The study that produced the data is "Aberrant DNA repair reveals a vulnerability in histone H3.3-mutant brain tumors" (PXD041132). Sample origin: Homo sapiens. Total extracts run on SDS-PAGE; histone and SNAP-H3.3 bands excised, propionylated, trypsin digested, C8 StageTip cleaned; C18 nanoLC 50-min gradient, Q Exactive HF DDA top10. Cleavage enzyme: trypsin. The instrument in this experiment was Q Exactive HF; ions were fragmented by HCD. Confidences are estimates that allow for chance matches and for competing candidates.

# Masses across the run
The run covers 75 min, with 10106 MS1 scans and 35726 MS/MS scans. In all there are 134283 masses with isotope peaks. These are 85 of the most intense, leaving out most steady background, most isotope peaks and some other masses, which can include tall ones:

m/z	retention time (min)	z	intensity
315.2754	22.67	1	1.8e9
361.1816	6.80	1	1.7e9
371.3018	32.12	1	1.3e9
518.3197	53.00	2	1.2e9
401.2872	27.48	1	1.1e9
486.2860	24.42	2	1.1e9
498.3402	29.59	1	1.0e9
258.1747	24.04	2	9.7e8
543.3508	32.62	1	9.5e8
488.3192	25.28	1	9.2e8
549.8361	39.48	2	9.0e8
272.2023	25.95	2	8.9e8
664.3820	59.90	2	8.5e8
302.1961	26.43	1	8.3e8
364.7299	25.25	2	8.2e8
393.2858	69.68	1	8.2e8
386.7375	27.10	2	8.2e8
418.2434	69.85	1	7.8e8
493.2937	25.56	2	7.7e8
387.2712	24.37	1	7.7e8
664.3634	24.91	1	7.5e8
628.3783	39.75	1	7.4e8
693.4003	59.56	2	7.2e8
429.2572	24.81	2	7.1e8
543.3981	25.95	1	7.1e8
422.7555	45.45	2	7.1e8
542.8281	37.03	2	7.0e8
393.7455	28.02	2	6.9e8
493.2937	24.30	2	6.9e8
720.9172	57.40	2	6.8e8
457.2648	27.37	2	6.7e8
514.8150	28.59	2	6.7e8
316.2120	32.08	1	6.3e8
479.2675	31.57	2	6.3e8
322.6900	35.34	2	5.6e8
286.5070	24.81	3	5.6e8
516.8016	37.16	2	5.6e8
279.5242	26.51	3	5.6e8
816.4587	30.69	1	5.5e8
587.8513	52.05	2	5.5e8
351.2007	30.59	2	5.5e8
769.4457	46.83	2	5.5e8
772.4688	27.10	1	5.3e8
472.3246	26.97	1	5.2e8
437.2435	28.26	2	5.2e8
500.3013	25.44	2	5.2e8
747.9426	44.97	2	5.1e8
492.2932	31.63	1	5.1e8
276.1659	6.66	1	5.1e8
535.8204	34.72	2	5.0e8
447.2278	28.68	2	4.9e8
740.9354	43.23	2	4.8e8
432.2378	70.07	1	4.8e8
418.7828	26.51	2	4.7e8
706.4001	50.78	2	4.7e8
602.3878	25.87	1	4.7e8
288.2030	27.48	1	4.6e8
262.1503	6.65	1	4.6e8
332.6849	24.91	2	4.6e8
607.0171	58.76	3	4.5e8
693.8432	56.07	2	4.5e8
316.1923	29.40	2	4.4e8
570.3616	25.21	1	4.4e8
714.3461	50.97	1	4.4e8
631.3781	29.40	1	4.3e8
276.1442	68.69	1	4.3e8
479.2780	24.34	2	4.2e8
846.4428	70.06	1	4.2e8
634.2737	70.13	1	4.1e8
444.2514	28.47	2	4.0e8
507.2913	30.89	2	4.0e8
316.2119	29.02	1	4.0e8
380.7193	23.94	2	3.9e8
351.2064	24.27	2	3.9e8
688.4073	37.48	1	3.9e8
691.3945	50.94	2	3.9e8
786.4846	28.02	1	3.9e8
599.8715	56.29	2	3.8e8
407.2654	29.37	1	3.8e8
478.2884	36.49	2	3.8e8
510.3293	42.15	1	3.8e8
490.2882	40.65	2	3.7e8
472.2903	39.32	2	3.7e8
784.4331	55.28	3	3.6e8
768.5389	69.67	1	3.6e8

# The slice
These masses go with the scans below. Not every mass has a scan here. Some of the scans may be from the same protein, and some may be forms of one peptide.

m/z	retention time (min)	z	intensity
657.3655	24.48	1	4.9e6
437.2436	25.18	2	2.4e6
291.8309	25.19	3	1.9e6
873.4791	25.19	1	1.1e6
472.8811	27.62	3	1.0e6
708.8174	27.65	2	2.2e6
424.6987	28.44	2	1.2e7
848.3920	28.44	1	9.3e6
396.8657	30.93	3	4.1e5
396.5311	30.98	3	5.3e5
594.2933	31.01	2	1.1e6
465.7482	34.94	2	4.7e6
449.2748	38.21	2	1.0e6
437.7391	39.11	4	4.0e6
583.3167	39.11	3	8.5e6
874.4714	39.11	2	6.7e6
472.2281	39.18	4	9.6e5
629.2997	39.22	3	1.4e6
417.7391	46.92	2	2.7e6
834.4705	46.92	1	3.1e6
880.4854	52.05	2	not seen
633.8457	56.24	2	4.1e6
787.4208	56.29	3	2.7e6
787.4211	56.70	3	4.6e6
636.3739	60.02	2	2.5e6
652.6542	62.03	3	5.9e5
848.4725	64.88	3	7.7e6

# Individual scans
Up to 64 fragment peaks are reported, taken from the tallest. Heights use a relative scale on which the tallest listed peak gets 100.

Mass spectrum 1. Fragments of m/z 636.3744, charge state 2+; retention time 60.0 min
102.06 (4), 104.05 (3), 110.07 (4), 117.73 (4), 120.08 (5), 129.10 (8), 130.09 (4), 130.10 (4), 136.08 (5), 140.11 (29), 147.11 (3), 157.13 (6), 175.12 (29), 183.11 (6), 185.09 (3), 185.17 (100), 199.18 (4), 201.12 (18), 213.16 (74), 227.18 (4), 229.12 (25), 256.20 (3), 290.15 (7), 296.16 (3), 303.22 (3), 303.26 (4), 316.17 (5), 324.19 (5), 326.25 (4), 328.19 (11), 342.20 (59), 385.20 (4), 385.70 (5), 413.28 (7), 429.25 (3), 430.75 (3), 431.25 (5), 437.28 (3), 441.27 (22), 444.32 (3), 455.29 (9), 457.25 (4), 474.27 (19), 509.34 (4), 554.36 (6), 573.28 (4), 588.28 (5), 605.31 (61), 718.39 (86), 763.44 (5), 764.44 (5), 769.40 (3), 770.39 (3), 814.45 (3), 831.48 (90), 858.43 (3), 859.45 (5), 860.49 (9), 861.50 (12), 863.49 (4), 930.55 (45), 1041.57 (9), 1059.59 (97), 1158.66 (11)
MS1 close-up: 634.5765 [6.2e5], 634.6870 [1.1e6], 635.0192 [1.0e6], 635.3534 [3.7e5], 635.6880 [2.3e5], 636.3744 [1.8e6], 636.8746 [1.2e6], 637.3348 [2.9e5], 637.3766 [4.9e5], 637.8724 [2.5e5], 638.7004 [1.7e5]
Call: IVEVLLMK(prop)DR
How sure: good
Protein: RNA-binding motif protein, X chromosome (RBMX, P38159) (or a close relative)
Marked peaks:
imm. E	102.06
imm. M	104.05
y1	175.12
a2	185.17
LL-CO internal	199.18
VE-CO internal	201.12
b2	213.16
LL internal	227.18
VE internal	229.12
y2	290.15
MK(prop) internal	316.17
b3-H2O	324.19
VLL internal	326.25
VEV internal	328.19
b3	342.20
a4	413.28
LMK(prop) internal	429.25
b4	441.27
EVLL internal	455.29
y3-NH3	457.25
y3	474.27
b5	554.36
y4-NH3	588.28
y4	605.31
y5	718.39
y6-NH3	814.45
y6	831.48
y7	930.55
y8-H2O	1041.57
y8	1059.59
y9	1158.66

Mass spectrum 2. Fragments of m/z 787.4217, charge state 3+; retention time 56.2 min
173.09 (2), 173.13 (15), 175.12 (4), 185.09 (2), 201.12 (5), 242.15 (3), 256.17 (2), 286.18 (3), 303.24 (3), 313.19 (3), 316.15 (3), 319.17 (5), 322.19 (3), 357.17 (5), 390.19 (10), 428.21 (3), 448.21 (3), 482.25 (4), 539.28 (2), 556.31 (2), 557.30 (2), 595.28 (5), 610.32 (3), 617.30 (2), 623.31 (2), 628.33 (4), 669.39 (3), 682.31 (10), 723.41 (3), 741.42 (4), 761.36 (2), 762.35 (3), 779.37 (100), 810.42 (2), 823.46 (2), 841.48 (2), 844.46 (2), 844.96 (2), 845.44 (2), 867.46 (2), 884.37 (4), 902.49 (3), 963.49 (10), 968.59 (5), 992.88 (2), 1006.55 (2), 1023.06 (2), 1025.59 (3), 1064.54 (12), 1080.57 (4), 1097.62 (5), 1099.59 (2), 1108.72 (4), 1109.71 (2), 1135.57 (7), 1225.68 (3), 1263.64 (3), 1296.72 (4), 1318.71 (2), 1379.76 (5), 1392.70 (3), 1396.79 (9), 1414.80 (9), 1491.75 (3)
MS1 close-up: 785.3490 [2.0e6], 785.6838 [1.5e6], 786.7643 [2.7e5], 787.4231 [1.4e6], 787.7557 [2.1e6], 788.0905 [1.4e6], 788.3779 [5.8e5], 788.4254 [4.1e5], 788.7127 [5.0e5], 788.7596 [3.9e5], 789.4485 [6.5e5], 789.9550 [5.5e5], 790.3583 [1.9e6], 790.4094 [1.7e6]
Call: SLDGK(prop)AIKVEQATK(prop)PSFESGR
How sure: good
Protein: RNA-binding motif protein, X chromosome (RBMX, P38159)
Marked peaks:
AT internal	173.09
a2	173.13
y1	175.12
PS internal	185.09
b2	201.12
GK(prop) internal	242.15
K(prop)A internal	256.17
TK(prop) internal	286.18
GK(prop)A internal	313.19
b3	316.15
y3	319.17
y7^2	390.19
y4	448.21
y8^2	482.25
b5-H2O	539.28
b5	557.30
y5	595.28
b6-H2O	610.32
y11-H2O^2	623.31
b6	628.33
y6	682.31
b7-H2O	723.41
b7	741.42
y7-H2O	761.36
y7-NH3	762.35
y7	779.37
y14^2	810.42
y16^2	902.49
y8	963.49
b9	968.59
y18^2	1023.06
y9	1064.54
y19^2	1080.57
b10	1097.62
y10	1135.57
b11	1225.68
y11	1263.64
b12	1296.72
b13-H2O	1379.76
y12	1392.70
y13	1491.75

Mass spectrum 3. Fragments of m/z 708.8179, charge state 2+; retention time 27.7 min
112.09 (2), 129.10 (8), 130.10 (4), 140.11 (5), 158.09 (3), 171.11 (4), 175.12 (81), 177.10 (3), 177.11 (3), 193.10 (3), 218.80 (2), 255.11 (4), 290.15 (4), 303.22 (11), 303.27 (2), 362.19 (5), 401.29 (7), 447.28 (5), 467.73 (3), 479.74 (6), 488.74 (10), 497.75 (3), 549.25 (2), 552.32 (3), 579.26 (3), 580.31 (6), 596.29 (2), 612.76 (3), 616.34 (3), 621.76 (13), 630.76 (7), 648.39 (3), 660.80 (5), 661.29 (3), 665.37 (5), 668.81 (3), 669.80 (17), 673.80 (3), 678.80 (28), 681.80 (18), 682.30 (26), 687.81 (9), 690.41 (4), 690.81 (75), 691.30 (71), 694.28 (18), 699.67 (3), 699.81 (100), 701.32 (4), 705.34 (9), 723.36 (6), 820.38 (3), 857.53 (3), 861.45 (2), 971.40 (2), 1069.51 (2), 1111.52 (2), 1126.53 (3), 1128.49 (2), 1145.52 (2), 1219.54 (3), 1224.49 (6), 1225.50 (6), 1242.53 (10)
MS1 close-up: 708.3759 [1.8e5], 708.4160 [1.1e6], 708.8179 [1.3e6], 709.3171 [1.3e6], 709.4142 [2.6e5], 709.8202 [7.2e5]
Call: GYSDRDGYGRDR
How sure: firm
Protein: RNA-binding motif protein, X chromosome (RBMX, P38159)
Marked peaks:
imm. R-NH3	112.09
y1-NH3	158.09
y1	175.12
a2	193.10
y2	290.15
y6^2	362.19
y8-H2O^2	488.74
y8^2	497.75
b5	579.26
b11-H2O^2	612.76
b11^2	621.76
b6	694.28
p-H2O^2	699.81
y6-H2O	705.34
y6	723.36
y7-H2O	820.38
b9	971.40
b11-H2O	1224.49
b11-NH3	1225.50
b11	1242.53

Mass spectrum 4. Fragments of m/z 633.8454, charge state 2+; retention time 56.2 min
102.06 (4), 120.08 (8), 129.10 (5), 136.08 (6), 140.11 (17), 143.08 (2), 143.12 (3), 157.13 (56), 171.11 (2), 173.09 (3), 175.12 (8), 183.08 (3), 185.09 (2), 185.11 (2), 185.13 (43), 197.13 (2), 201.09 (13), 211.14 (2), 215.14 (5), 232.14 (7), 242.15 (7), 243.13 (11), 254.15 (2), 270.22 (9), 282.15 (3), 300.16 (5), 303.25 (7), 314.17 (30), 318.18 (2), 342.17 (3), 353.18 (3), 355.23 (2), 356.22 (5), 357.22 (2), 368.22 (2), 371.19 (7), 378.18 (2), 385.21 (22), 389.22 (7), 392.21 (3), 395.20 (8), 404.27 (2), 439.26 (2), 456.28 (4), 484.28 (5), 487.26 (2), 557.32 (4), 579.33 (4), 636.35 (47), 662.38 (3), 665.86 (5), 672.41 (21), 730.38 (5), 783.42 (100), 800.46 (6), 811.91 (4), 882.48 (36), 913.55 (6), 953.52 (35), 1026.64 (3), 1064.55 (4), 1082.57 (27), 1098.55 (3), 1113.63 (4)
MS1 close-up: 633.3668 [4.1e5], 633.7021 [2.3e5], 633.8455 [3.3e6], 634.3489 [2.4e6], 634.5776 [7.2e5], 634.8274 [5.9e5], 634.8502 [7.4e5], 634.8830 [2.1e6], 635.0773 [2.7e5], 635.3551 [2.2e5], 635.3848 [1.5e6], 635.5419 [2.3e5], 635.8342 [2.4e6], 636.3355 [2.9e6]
Call: ALEAVFGK(prop)YGR
How sure: good
Protein: RNA-binding motif protein, X chromosome (RBMX, P38159)
Marked peaks:
imm. E	102.06
imm. F	120.08
imm. Y	136.08
AV-CO internal	143.12
a2	157.13
AV internal	171.11
EA-CO internal	173.09
y1	175.12
EA-H2O internal	183.08
b2	185.13
EA internal	201.09
LE-CO internal	215.14
y2	232.14
GK(prop) internal	242.15
LE internal	243.13
EAV-H2O internal	282.15
EAV internal	300.16
b3	314.17
AVF internal	318.18
a4	357.22
y3-NH3	378.18
b4	385.21
FGK(prop) internal	389.22
y6^2	392.21
y3	395.20
a5	456.28
b5	484.28
y4	579.33
y5	636.35
y6	783.42
y7	882.48
y8	953.52
y9-H2O	1064.55
y9	1082.57

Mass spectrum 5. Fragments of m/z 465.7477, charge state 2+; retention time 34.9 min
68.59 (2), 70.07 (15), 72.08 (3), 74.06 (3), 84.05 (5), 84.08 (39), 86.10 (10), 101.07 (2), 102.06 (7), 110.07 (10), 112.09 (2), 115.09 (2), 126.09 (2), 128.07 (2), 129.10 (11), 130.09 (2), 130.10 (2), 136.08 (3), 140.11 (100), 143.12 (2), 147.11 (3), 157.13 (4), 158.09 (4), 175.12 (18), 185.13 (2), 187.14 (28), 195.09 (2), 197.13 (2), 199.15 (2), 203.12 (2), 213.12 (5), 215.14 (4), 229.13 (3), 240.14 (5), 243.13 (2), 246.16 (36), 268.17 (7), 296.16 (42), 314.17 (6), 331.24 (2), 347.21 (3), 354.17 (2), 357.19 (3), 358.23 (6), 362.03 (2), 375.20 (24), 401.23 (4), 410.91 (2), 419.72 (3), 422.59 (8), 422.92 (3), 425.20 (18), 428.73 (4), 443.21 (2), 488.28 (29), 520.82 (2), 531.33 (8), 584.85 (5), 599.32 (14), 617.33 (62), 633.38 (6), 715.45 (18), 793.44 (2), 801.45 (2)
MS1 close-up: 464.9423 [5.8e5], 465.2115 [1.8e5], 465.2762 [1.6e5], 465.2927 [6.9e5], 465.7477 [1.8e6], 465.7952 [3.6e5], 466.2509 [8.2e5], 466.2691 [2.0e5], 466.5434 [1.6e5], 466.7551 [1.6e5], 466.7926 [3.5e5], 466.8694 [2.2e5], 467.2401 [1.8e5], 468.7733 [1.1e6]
Call: EK(prop)ELEAR
How sure: good
Protein: Flotillin-1 (FLOT1, O75955)
Marked peaks:
imm. E-H2O	84.05
imm. L/I	86.10
a1	102.06
imm. R-NH3	112.09
y1-NH3	158.09
y1	175.12
EL-CO internal	215.14
y2-NH3	229.13
EL internal	243.13
y2	246.16
b2-H2O	296.16
b2	314.17
y3-H2O	357.19
y3	375.20
y6^2	401.23
b3-H2O	425.20
b3	443.21
y4	488.28
y5-H2O	599.32
y5	617.33
y6	801.45

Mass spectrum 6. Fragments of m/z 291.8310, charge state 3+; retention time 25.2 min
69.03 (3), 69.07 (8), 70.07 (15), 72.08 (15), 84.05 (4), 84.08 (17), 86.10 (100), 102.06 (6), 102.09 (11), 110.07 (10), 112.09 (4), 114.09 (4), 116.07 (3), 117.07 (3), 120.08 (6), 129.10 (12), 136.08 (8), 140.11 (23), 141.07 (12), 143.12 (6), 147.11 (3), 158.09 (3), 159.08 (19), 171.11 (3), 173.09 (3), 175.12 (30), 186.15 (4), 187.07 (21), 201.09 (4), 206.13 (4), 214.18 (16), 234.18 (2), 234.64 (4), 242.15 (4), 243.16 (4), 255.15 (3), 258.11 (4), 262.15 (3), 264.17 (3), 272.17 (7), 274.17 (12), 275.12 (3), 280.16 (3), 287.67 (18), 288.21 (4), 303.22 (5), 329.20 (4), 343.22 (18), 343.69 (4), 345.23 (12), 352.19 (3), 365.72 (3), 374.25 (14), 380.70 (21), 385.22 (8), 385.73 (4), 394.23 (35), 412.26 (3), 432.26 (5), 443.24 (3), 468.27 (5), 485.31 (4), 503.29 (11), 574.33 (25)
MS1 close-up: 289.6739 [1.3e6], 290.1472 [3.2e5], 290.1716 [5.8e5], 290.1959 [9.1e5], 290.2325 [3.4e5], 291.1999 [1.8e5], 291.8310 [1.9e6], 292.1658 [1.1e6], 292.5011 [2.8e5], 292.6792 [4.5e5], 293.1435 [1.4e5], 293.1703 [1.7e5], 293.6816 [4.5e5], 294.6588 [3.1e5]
Call: IGEAEAKR
How sure: firm
Protein: Flotillin-1 (FLOT1, O75955)
Marked peaks:
imm. E-H2O	84.05
imm. K-NH3	84.08
imm. L/I	86.10
imm. E	102.06
imm. R-NH3	112.09
a2	143.12
y1-NH3	158.09
b2	171.11
y1	175.12
GEA internal	258.11
y5^2	287.67
y2	303.22
y6^2	352.19
y3	374.25
y7^2	380.70
y4	503.29
y5	574.33

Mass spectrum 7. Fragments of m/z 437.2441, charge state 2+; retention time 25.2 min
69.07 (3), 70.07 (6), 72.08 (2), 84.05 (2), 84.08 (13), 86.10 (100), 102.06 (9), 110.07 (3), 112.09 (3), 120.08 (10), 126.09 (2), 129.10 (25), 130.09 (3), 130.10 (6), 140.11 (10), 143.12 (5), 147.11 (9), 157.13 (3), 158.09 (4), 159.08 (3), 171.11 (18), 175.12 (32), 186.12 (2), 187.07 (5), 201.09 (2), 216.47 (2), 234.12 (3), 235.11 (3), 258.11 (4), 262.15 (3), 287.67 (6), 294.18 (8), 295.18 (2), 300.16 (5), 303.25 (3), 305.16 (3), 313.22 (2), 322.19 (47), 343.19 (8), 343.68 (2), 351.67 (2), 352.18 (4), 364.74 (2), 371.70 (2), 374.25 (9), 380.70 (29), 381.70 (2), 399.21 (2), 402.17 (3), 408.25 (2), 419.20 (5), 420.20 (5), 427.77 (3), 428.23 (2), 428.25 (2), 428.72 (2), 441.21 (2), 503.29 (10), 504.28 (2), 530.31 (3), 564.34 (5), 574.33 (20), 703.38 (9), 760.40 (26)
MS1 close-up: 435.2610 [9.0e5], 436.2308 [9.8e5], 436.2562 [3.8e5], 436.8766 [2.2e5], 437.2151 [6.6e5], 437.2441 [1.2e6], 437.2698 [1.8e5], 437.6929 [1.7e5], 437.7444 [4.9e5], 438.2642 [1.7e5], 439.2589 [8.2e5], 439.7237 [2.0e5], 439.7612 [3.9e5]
Same neutral mass as scan 6, at another charge and at about the same time. Shared peaks include that scan's b2, y1, y3, y4, y5, y5^2 and y7^2.
Call: IGEAEAKR
How sure: firm
Protein: Flotillin-1 (FLOT1, O75955)
Marked peaks:
imm. E-H2O	84.05
imm. K-NH3	84.08
imm. L/I	86.10
imm. E	102.06
imm. R-NH3	112.09
a2	143.12
y1-NH3	158.09
GE-CO internal	159.08
b2	171.11
y1	175.12
GE internal	187.07
EA internal	201.09
y5^2	287.67
b3	300.16
y6-H2O^2	343.19
y7-H2O^2	371.70
y3	374.25
y7^2	380.70
y4	503.29
y5	574.33
y6	703.38
y7	760.40

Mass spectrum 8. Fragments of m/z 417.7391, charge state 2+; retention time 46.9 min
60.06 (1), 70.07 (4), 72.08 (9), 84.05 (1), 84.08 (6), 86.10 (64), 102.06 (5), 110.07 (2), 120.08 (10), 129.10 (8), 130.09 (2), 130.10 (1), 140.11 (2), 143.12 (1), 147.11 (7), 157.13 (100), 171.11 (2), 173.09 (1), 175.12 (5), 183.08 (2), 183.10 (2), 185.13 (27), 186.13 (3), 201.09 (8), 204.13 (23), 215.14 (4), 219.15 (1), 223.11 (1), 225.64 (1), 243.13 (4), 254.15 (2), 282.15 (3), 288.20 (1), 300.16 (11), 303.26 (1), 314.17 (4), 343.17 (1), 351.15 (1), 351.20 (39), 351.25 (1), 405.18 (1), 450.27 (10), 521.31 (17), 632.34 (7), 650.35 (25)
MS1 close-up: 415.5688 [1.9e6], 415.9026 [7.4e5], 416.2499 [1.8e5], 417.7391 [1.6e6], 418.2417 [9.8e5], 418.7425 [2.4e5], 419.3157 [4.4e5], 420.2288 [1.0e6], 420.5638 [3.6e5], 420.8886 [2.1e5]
Compared with scan 4, the neutral mass is about 432.21 Da lighter. Recurring here: that scan's b2 and b3. Moved by the same mass: scan 4's y4 to 147.11 (y1 here), y5 to 204.13 (y2 here), y6 to 351.20 (y3 here), y7 to 450.27 (y4 here), y8 to 521.31 (y5 here).
Call: ALEAVFGK
How sure: firm
Protein: RNA-binding motif protein, X chromosome (RBMX, P38159)
Marked peaks:
imm. V	72.08
imm. E-H2O	84.05
imm. K-NH3	84.08
imm. L/I	86.10
imm. E	102.06
imm. F	120.08
y1-H2O	129.10
y1-NH3	130.09
AV-CO internal	143.12
y1	147.11
a2	157.13
AV internal	171.11
EA-CO internal	173.09
EA-H2O internal	183.08
b2	185.13
y2-H2O	186.13
EA internal	201.09
y2	204.13
LE-CO internal	215.14
y4^2	225.64
LE internal	243.13
EAV-H2O internal	282.15
EAV internal	300.16
b3	314.17
y3	351.20
y4	450.27
y5	521.31
y6-H2O	632.34
y6	650.35

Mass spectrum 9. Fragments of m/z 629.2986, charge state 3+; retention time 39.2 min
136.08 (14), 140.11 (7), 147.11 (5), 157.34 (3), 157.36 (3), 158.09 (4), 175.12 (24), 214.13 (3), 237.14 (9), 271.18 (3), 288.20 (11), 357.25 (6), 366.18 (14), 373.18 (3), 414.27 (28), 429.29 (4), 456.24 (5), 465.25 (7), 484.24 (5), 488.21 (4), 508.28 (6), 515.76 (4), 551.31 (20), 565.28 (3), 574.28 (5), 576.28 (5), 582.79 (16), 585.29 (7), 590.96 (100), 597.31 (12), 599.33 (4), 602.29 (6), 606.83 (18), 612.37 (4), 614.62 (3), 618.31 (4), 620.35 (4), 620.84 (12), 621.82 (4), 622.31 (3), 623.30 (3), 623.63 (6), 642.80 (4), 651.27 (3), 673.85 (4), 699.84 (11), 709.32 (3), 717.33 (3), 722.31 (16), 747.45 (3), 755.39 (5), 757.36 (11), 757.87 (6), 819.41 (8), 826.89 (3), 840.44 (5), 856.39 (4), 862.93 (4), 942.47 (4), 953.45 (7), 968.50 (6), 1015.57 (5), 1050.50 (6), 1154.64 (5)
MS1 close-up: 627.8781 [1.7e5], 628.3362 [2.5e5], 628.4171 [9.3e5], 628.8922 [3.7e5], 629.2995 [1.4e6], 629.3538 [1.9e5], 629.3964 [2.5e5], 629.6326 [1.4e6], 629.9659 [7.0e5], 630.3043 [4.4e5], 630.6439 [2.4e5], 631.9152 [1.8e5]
Call: DTRDYAPPPRDYTYR
How sure: firm
Protein: RNA-binding motif protein, X chromosome (RBMX, P38159) (or a close relative)
Marked peaks:
imm. Y	136.08
y1-NH3	158.09
y1	175.12
b3	373.18
b4	488.21
y9-NH3^2	574.28
b10-H2O^2	576.28
y9^2	582.79
b10^2	585.29
y14^3	590.96
y4	602.29
y10^2	618.31
p-H2O^3	623.30
p-NH3^3	623.63
b11^2	642.80
b5	651.27
y11^2	699.84
y5	717.33
b6	722.31
y12^2	757.36
y13-NH3^2	826.89
b14^2	856.39
y7-NH3	953.45
y8-NH3	1050.50

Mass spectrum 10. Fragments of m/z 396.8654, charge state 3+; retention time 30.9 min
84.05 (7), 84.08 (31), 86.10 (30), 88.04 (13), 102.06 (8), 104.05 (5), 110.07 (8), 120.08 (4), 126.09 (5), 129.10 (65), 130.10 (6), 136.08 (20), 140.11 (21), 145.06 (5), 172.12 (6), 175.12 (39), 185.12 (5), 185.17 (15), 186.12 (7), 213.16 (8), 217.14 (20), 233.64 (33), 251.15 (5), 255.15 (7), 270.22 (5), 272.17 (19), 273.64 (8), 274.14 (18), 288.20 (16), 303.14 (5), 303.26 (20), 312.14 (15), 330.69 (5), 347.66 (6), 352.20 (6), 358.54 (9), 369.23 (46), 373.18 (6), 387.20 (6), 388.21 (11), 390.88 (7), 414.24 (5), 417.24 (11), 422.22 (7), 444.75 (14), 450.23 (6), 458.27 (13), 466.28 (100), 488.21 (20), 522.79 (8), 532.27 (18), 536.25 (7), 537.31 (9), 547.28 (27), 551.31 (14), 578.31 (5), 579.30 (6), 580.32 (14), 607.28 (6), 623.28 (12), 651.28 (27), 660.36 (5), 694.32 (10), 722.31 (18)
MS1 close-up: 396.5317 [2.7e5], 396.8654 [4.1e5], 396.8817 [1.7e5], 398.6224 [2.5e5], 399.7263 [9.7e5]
Call: DTRDYAPPPR isolated at M+1
How sure: firm
Protein: RNA-binding motif protein, X chromosome (RBMX, P38159) (or a close relative)
Marked peaks:
a1	88.04
imm. Y	136.08
y1	175.12
y3^2	185.12
y4^2	233.64
y2-NH3	255.15
y2	272.17
y3-NH3	352.20
y3	369.23
b3	373.18
y4	466.28
b4	488.21
TRDY internal	536.25
y5	537.31
a5	623.28
b5	651.28
a6	694.32
b6	722.31

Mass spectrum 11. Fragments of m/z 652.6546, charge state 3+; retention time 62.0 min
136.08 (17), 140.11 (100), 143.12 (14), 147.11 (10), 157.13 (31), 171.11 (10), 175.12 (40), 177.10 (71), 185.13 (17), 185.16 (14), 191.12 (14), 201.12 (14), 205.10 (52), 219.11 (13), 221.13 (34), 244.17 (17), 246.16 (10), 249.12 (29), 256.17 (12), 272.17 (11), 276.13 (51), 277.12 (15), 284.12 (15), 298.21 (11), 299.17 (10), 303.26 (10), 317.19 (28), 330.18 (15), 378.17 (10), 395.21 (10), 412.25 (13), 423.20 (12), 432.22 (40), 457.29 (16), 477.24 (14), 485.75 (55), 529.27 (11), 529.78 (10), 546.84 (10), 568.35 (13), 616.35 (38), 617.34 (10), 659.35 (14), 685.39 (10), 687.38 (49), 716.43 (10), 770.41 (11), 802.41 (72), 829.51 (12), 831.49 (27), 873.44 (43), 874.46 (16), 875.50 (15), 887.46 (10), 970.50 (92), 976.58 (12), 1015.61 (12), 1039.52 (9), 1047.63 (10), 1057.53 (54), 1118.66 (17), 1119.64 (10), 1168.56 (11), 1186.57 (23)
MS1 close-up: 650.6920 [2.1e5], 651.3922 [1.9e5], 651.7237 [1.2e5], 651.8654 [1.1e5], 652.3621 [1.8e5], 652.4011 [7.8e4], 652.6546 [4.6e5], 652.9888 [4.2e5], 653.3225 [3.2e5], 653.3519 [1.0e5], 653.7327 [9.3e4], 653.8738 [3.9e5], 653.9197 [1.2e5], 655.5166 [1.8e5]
Call: GFAFVTFESPADAK(prop)DAAR
How sure: good
Protein: RNA-binding motif protein, X chromosome (RBMX, P38159) (or a close relative)
Marked peaks:
y1	175.12
a2	177.10
FA-CO internal	191.12
VT internal	201.12
b2	205.10
FA internal	219.11
TF-CO internal	221.13
y2	246.16
TF internal	249.12
AK(prop) internal	256.17
b3	276.13
FE internal	277.12
PAD internal	284.12
y3	317.19
a4	395.21
b4	423.20
y4	432.22
y9-NH3^2	477.24
y9^2	485.75
y10^2	529.27
y5	616.35
y6	687.38
y7	802.41
y8	873.44
y9	970.50
y10-H2O	1039.52
y10	1057.53
y11-H2O	1168.56
y11	1186.57

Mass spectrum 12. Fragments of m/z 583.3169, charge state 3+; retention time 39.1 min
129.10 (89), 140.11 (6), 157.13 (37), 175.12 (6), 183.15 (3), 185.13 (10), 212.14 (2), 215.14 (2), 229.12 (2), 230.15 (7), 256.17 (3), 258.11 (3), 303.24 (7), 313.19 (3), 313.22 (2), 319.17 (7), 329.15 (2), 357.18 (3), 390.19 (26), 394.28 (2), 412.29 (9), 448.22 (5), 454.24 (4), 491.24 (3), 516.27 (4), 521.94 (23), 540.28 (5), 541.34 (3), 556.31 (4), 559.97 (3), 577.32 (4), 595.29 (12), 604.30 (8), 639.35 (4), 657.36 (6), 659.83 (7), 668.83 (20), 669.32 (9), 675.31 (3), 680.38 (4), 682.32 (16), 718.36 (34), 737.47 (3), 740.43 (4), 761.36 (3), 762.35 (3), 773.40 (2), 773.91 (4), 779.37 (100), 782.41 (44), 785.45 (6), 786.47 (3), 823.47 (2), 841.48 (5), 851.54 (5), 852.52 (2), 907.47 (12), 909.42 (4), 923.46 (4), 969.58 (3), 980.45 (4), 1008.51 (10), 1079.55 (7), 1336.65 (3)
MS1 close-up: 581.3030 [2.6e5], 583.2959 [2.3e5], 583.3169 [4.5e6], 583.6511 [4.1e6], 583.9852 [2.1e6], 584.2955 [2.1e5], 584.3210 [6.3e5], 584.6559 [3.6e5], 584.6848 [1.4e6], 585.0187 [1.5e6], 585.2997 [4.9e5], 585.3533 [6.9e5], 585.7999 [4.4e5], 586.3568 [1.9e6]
Compared with scan 2, the neutral mass is about 612.31 Da lighter. Recurring here: scan 2's y1, y3, y4, y5, y6, y7 and y7^2.
Call: AIKVEQATKPSFESGR
How sure: firm
Protein: RNA-binding motif protein, X chromosome (RBMX, P38159)
Marked peaks:
a2	157.13
y1	175.12
b2	185.13
TK-H2O internal	212.14
VE internal	229.12
TK internal	230.15
EQ internal	258.11
KPS internal	313.19
b3	313.22
y3	319.17
EQA internal	329.15
VEQ internal	357.18
y7^2	390.19
b4-H2O	394.28
b4	412.29
y4	448.22
y8^2	454.24
y14^3	521.94
y10^2	540.28
b5	541.34
p-H2O^3	577.32
y5	595.29
y11^2	604.30
y12-H2O^2	659.83
y12^2	668.83
y6	682.32
y13^2	718.36
b7	740.43
y7-H2O	761.36
y7-NH3	762.35
y14-H2O^2	773.40
y14-NH3^2	773.91
y7	779.37
y14^2	782.41
b8-H2O	823.47
b8	841.48
y8	907.47
b9	969.58
y9	1008.51
y10	1079.55
y12	1336.65

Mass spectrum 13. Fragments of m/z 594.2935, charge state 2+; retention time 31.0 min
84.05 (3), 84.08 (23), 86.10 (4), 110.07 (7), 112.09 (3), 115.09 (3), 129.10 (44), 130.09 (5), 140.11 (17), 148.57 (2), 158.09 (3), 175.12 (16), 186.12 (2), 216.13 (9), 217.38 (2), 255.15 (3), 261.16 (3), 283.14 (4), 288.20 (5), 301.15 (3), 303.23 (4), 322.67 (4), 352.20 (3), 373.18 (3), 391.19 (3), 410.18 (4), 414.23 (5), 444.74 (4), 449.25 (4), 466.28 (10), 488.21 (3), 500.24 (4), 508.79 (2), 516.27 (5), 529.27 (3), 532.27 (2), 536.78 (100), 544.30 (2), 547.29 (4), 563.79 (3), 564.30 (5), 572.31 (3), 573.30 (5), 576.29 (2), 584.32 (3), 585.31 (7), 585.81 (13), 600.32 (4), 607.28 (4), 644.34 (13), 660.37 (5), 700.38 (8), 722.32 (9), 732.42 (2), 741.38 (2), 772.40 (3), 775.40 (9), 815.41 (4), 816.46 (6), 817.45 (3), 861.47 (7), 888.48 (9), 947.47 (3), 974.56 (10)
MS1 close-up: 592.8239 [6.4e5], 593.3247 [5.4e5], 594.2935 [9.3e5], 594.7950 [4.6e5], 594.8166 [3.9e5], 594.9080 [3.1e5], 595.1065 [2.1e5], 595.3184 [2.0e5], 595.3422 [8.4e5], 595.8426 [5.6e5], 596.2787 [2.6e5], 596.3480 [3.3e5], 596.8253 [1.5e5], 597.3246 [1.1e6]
Compared with scan 9, this peptide measures about 698.30 Da lighter. Shared peaks include scan 9's b3, b4, b6 and y1.
Call: DTRDYAPPPR
How sure: firm
Protein: RNA-binding motif protein, X chromosome (RBMX, P38159) (or a close relative)
Marked peaks:
imm. R-NH3	112.09
y1-NH3	158.09
y1	175.12
y2-NH3	255.15
y3-NH3	352.20
b3	373.18
b7^2	410.18
y4-NH3	449.25
y4	466.28
b4	488.21
y9^2	536.78
y6	700.38
b6	722.32
y7	815.41

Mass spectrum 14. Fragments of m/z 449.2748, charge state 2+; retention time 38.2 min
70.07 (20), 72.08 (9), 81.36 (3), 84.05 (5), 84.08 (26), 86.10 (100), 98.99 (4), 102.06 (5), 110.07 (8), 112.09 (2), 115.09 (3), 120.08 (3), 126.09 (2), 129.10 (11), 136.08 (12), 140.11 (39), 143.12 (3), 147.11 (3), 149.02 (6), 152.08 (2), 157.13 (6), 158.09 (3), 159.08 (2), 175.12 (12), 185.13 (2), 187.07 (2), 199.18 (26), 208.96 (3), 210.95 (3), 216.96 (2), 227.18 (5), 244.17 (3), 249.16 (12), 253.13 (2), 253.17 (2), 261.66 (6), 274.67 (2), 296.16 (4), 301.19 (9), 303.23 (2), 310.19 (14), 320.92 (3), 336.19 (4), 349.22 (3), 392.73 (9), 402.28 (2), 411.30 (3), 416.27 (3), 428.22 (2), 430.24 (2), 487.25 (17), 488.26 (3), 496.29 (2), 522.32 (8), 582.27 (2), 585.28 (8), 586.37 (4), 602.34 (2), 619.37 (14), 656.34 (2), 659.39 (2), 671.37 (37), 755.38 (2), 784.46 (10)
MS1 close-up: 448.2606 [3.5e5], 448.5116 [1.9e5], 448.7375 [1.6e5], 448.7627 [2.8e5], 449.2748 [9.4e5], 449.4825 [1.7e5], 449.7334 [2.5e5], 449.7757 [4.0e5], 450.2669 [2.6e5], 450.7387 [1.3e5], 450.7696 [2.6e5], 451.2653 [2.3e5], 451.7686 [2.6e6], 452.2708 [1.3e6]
Call: LLK(prop)GEGPK
How sure: good
Protein: Cellular retinoic acid-binding protein 2 (CRABP2, P29373)
Marked peaks:
imm. P	70.07
imm. E-H2O	84.05
imm. K-NH3	84.08
imm. L/I	86.10
imm. E	102.06
y1-H2O	129.10
y1	147.11
GE-CO internal	159.08
GE internal	187.07
a2	199.18
b2	227.18
y2	244.17
y3	301.19
y6^2	336.19
y7^2	392.73
b3	411.30
y4	430.24
y5	487.25
y6	671.37
y7	784.46

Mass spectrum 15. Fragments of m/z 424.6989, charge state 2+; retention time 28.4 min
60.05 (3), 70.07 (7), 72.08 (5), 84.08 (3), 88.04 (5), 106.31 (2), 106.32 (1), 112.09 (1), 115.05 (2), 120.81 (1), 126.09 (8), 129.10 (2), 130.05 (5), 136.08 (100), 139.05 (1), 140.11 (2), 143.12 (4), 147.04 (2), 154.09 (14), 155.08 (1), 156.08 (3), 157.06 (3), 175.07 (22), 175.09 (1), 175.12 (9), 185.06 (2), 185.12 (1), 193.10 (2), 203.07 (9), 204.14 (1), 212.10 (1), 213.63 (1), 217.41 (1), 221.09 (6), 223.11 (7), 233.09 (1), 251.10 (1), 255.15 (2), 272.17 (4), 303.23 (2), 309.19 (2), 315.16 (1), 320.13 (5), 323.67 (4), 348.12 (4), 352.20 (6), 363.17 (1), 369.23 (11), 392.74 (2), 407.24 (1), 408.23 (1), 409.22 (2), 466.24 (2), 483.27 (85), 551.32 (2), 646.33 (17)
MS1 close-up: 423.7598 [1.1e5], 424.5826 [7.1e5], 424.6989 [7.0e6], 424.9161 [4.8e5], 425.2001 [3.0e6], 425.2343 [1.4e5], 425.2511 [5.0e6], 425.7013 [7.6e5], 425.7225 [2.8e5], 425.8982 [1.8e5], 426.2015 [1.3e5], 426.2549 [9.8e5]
Call: DSYGGPPR
How sure: good
Protein: RNA-binding motif protein, X chromosome (RBMX, P38159) (or a close relative)
Marked peaks:
imm. S	60.05
imm. P	70.07
a1	88.04
imm. R-NH3	112.09
GG internal	115.05
imm. Y	136.08
GP internal	155.08
a2	175.07
y1	175.12
b2-H2O	185.06
YG-CO internal	193.10
b2	203.07
GGP internal	212.10
y4^2	213.63
YG internal	221.09
SY-CO internal	223.11
SY-H2O internal	233.09
SY internal	251.10
y2-NH3	255.15
y2	272.17
y6-NH3^2	315.16
y6^2	323.67
b3-H2O	348.12
y3-NH3	352.20
y3	369.23
y4-NH3	409.22
y5-NH3	466.24
y5	483.27
y6	646.33

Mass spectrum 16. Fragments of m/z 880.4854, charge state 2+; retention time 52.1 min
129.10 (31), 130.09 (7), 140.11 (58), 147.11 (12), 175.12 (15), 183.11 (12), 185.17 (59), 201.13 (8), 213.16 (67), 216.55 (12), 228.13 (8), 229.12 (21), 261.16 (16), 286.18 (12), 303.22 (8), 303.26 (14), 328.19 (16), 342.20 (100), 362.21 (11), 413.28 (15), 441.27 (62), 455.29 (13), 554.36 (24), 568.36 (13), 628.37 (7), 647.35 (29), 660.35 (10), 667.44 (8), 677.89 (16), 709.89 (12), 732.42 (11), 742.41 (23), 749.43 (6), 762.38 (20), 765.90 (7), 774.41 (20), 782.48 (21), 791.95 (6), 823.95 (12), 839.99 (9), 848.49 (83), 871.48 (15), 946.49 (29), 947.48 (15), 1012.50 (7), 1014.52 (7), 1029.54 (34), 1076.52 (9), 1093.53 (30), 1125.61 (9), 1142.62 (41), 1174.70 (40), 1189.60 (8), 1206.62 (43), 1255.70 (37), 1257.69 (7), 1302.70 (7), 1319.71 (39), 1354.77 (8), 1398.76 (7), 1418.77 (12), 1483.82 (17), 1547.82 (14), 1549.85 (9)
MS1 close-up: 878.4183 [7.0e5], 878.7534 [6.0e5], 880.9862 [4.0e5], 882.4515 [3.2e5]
Compared with scan 1, the neutral mass is about 488.22 Da heavier. Shared peaks include that scan's b2, b3, b4 and b5. Moved by the same mass: scan 1's y4 to 1093.53 (y8 here), y5 to 1206.62 (y9 here), y6 to 1319.71 (y10 here), y7 to 1418.77 (y11 here), y8 to 1547.82 (y12 here).
Call: IVEVLLM(ox)K(prop)DRETNK
How sure: good
Protein: RNA-binding motif protein, X chromosome (RBMX, P38159) (or a close relative)
Marked peaks:
y1-H2O	129.10
y1-NH3	130.09
y1	147.11
a2	185.17
VE-CO internal	201.13
b2	213.16
VE internal	229.12
y2	261.16
VEV internal	328.19
b3	342.20
y3	362.21
a4	413.28
b4	441.27
EVLL internal	455.29
b5	554.36
y5	647.35
y10^2	660.35
b6	667.44
y11-CH4SO^2	677.89
y11^2	709.89
y12-CH4SO^2	742.41
y6	762.38
y12-NH3^2	765.90
y12^2	774.41
y13^2	823.95
p-CH4SO^2	848.49
p-H2O^2	871.48
y7	946.49
y8-CH4SO	1029.54
y8-NH3	1076.52
y8	1093.53
y9-CH4SO	1142.62
y9-NH3	1189.60
y9	1206.62
y10-CH4SO	1255.70
y10-NH3	1302.70
y10	1319.71
y11-CH4SO	1354.77
b11	1398.76
y11	1418.77
y12-CH4SO	1483.82
y12	1547.82

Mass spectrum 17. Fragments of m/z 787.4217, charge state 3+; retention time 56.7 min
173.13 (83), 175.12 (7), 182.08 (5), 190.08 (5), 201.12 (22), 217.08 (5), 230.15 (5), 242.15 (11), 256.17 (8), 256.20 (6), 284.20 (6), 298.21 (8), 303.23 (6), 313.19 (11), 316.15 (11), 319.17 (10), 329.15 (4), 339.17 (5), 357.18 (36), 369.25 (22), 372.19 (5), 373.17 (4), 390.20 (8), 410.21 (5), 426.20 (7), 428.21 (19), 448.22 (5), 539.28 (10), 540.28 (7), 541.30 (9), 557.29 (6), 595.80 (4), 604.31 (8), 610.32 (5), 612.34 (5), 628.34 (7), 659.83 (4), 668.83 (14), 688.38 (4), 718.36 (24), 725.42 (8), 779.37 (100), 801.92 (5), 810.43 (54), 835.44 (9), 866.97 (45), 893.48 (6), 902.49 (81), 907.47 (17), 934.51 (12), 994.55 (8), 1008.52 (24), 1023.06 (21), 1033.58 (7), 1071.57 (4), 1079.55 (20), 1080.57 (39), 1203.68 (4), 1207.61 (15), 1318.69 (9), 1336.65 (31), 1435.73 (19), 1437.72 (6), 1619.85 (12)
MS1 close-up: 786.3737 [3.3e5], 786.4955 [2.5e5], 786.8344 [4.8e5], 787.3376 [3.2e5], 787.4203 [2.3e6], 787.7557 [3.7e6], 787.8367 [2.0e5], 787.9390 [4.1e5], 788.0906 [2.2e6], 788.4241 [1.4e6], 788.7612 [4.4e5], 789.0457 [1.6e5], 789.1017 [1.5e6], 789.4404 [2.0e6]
Same precursor as scan 2 and at about the same time. A modification may sit on another residue here, which would move the fragments between the two sites. Shared peaks include scan 2's y1, y3, y4, y7, y14^2, y16^2, y18^2 and y19^2.
Call: SLDGK(prop)AIK(prop)VEQATKPSFESGR
How sure: good
Protein: RNA-binding motif protein, X chromosome (RBMX, P38159)
Marked peaks:
a2	173.13
y1	175.12
b2	201.12
ES internal	217.08
TK internal	230.15
GK(prop) internal	242.15
K(prop)A internal	256.17
K(prop)V-CO internal	256.20
K(prop)V internal	284.20
IK(prop) internal	298.21
GK(prop)A internal	313.19
b3	316.15
y3	319.17
EQA internal	329.15
DGK(prop) internal	357.18
K(prop)AI internal	369.25
b4	373.17
DGK(prop)A internal	428.21
y4	448.22
b5-H2O	539.28
y10^2	540.28
K(prop)VEQ internal	541.30
b5	557.29
y11-NH3^2	595.80
y11^2	604.31
b6-H2O	610.32
b6	628.34
y12-H2O^2	659.83
y12^2	668.83
y13^2	718.36
y7	779.37
y14^2	810.43
y15^2	866.97
y16-H2O^2	893.48
y16^2	902.49
y8	907.47
y17^2	994.55
y9	1008.52
y18^2	1023.06
y19-H2O^2	1071.57
y10	1079.55
y19^2	1080.57
y11	1207.61
y12	1336.65
y13	1435.73
y14	1619.85

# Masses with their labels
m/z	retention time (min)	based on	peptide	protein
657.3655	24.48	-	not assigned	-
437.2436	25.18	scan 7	IGEAEAKR	FLOT1
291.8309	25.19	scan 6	IGEAEAKR	FLOT1
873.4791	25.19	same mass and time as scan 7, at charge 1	IGEAEAKR	FLOT1
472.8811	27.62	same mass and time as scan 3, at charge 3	GYSDRDGYGRDR	RBMX
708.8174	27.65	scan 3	GYSDRDGYGRDR	RBMX
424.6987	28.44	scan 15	DSYGGPPR	RBMX (or a close relative)
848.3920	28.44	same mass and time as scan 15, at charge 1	DSYGGPPR	RBMX (or a close relative)
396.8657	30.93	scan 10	DTRDYAPPPR isolated at M+1	RBMX (or a close relative)
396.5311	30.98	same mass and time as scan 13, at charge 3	DTRDYAPPPR	RBMX (or a close relative)
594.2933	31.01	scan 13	DTRDYAPPPR	RBMX (or a close relative)
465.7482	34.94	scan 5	EK(prop)ELEAR	FLOT1
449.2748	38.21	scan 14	LLK(prop)GEGPK	CRABP2
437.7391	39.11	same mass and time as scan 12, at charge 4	AIKVEQATKPSFESGR	RBMX
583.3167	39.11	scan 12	AIKVEQATKPSFESGR	RBMX
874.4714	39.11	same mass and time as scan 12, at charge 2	AIKVEQATKPSFESGR	RBMX
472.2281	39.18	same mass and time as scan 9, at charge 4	DTRDYAPPPRDYTYR	RBMX (or a close relative)
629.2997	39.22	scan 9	DTRDYAPPPRDYTYR	RBMX (or a close relative)
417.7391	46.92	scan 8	ALEAVFGK	RBMX
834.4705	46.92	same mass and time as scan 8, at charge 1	ALEAVFGK	RBMX
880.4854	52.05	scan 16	IVEVLLM(ox)K(prop)DRETNK	RBMX (or a close relative)
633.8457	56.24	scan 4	ALEAVFGK(prop)YGR	RBMX
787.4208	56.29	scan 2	SLDGK(prop)AIKVEQATK(prop)PSFESGR	RBMX
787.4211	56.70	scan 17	SLDGK(prop)AIK(prop)VEQATKPSFESGR	RBMX
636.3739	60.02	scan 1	IVEVLLMK(prop)DR	RBMX (or a close relative)
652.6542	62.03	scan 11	GFAFVTFESPADAK(prop)DAAR	RBMX (or a close relative)
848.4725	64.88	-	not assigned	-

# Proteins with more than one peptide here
- Scans 1, 2, 3, 4, 8, 9, 10, 11, 12, 13, 15, 16 and 17: 11 peptides of RNA-binding motif protein, X chromosome (RBMX, P38159). These scans cover residues 23-47, 50-67, 73-93, 188-195, 230-244 and 259-270 of its 391 residues. 6 of the peptides could also come from a close relative.
- Scans 5, 6 and 7: 2 peptides of Flotillin-1 (FLOT1, O75955). These scans cover residues 178-185 and 276-282 of its 427 residues.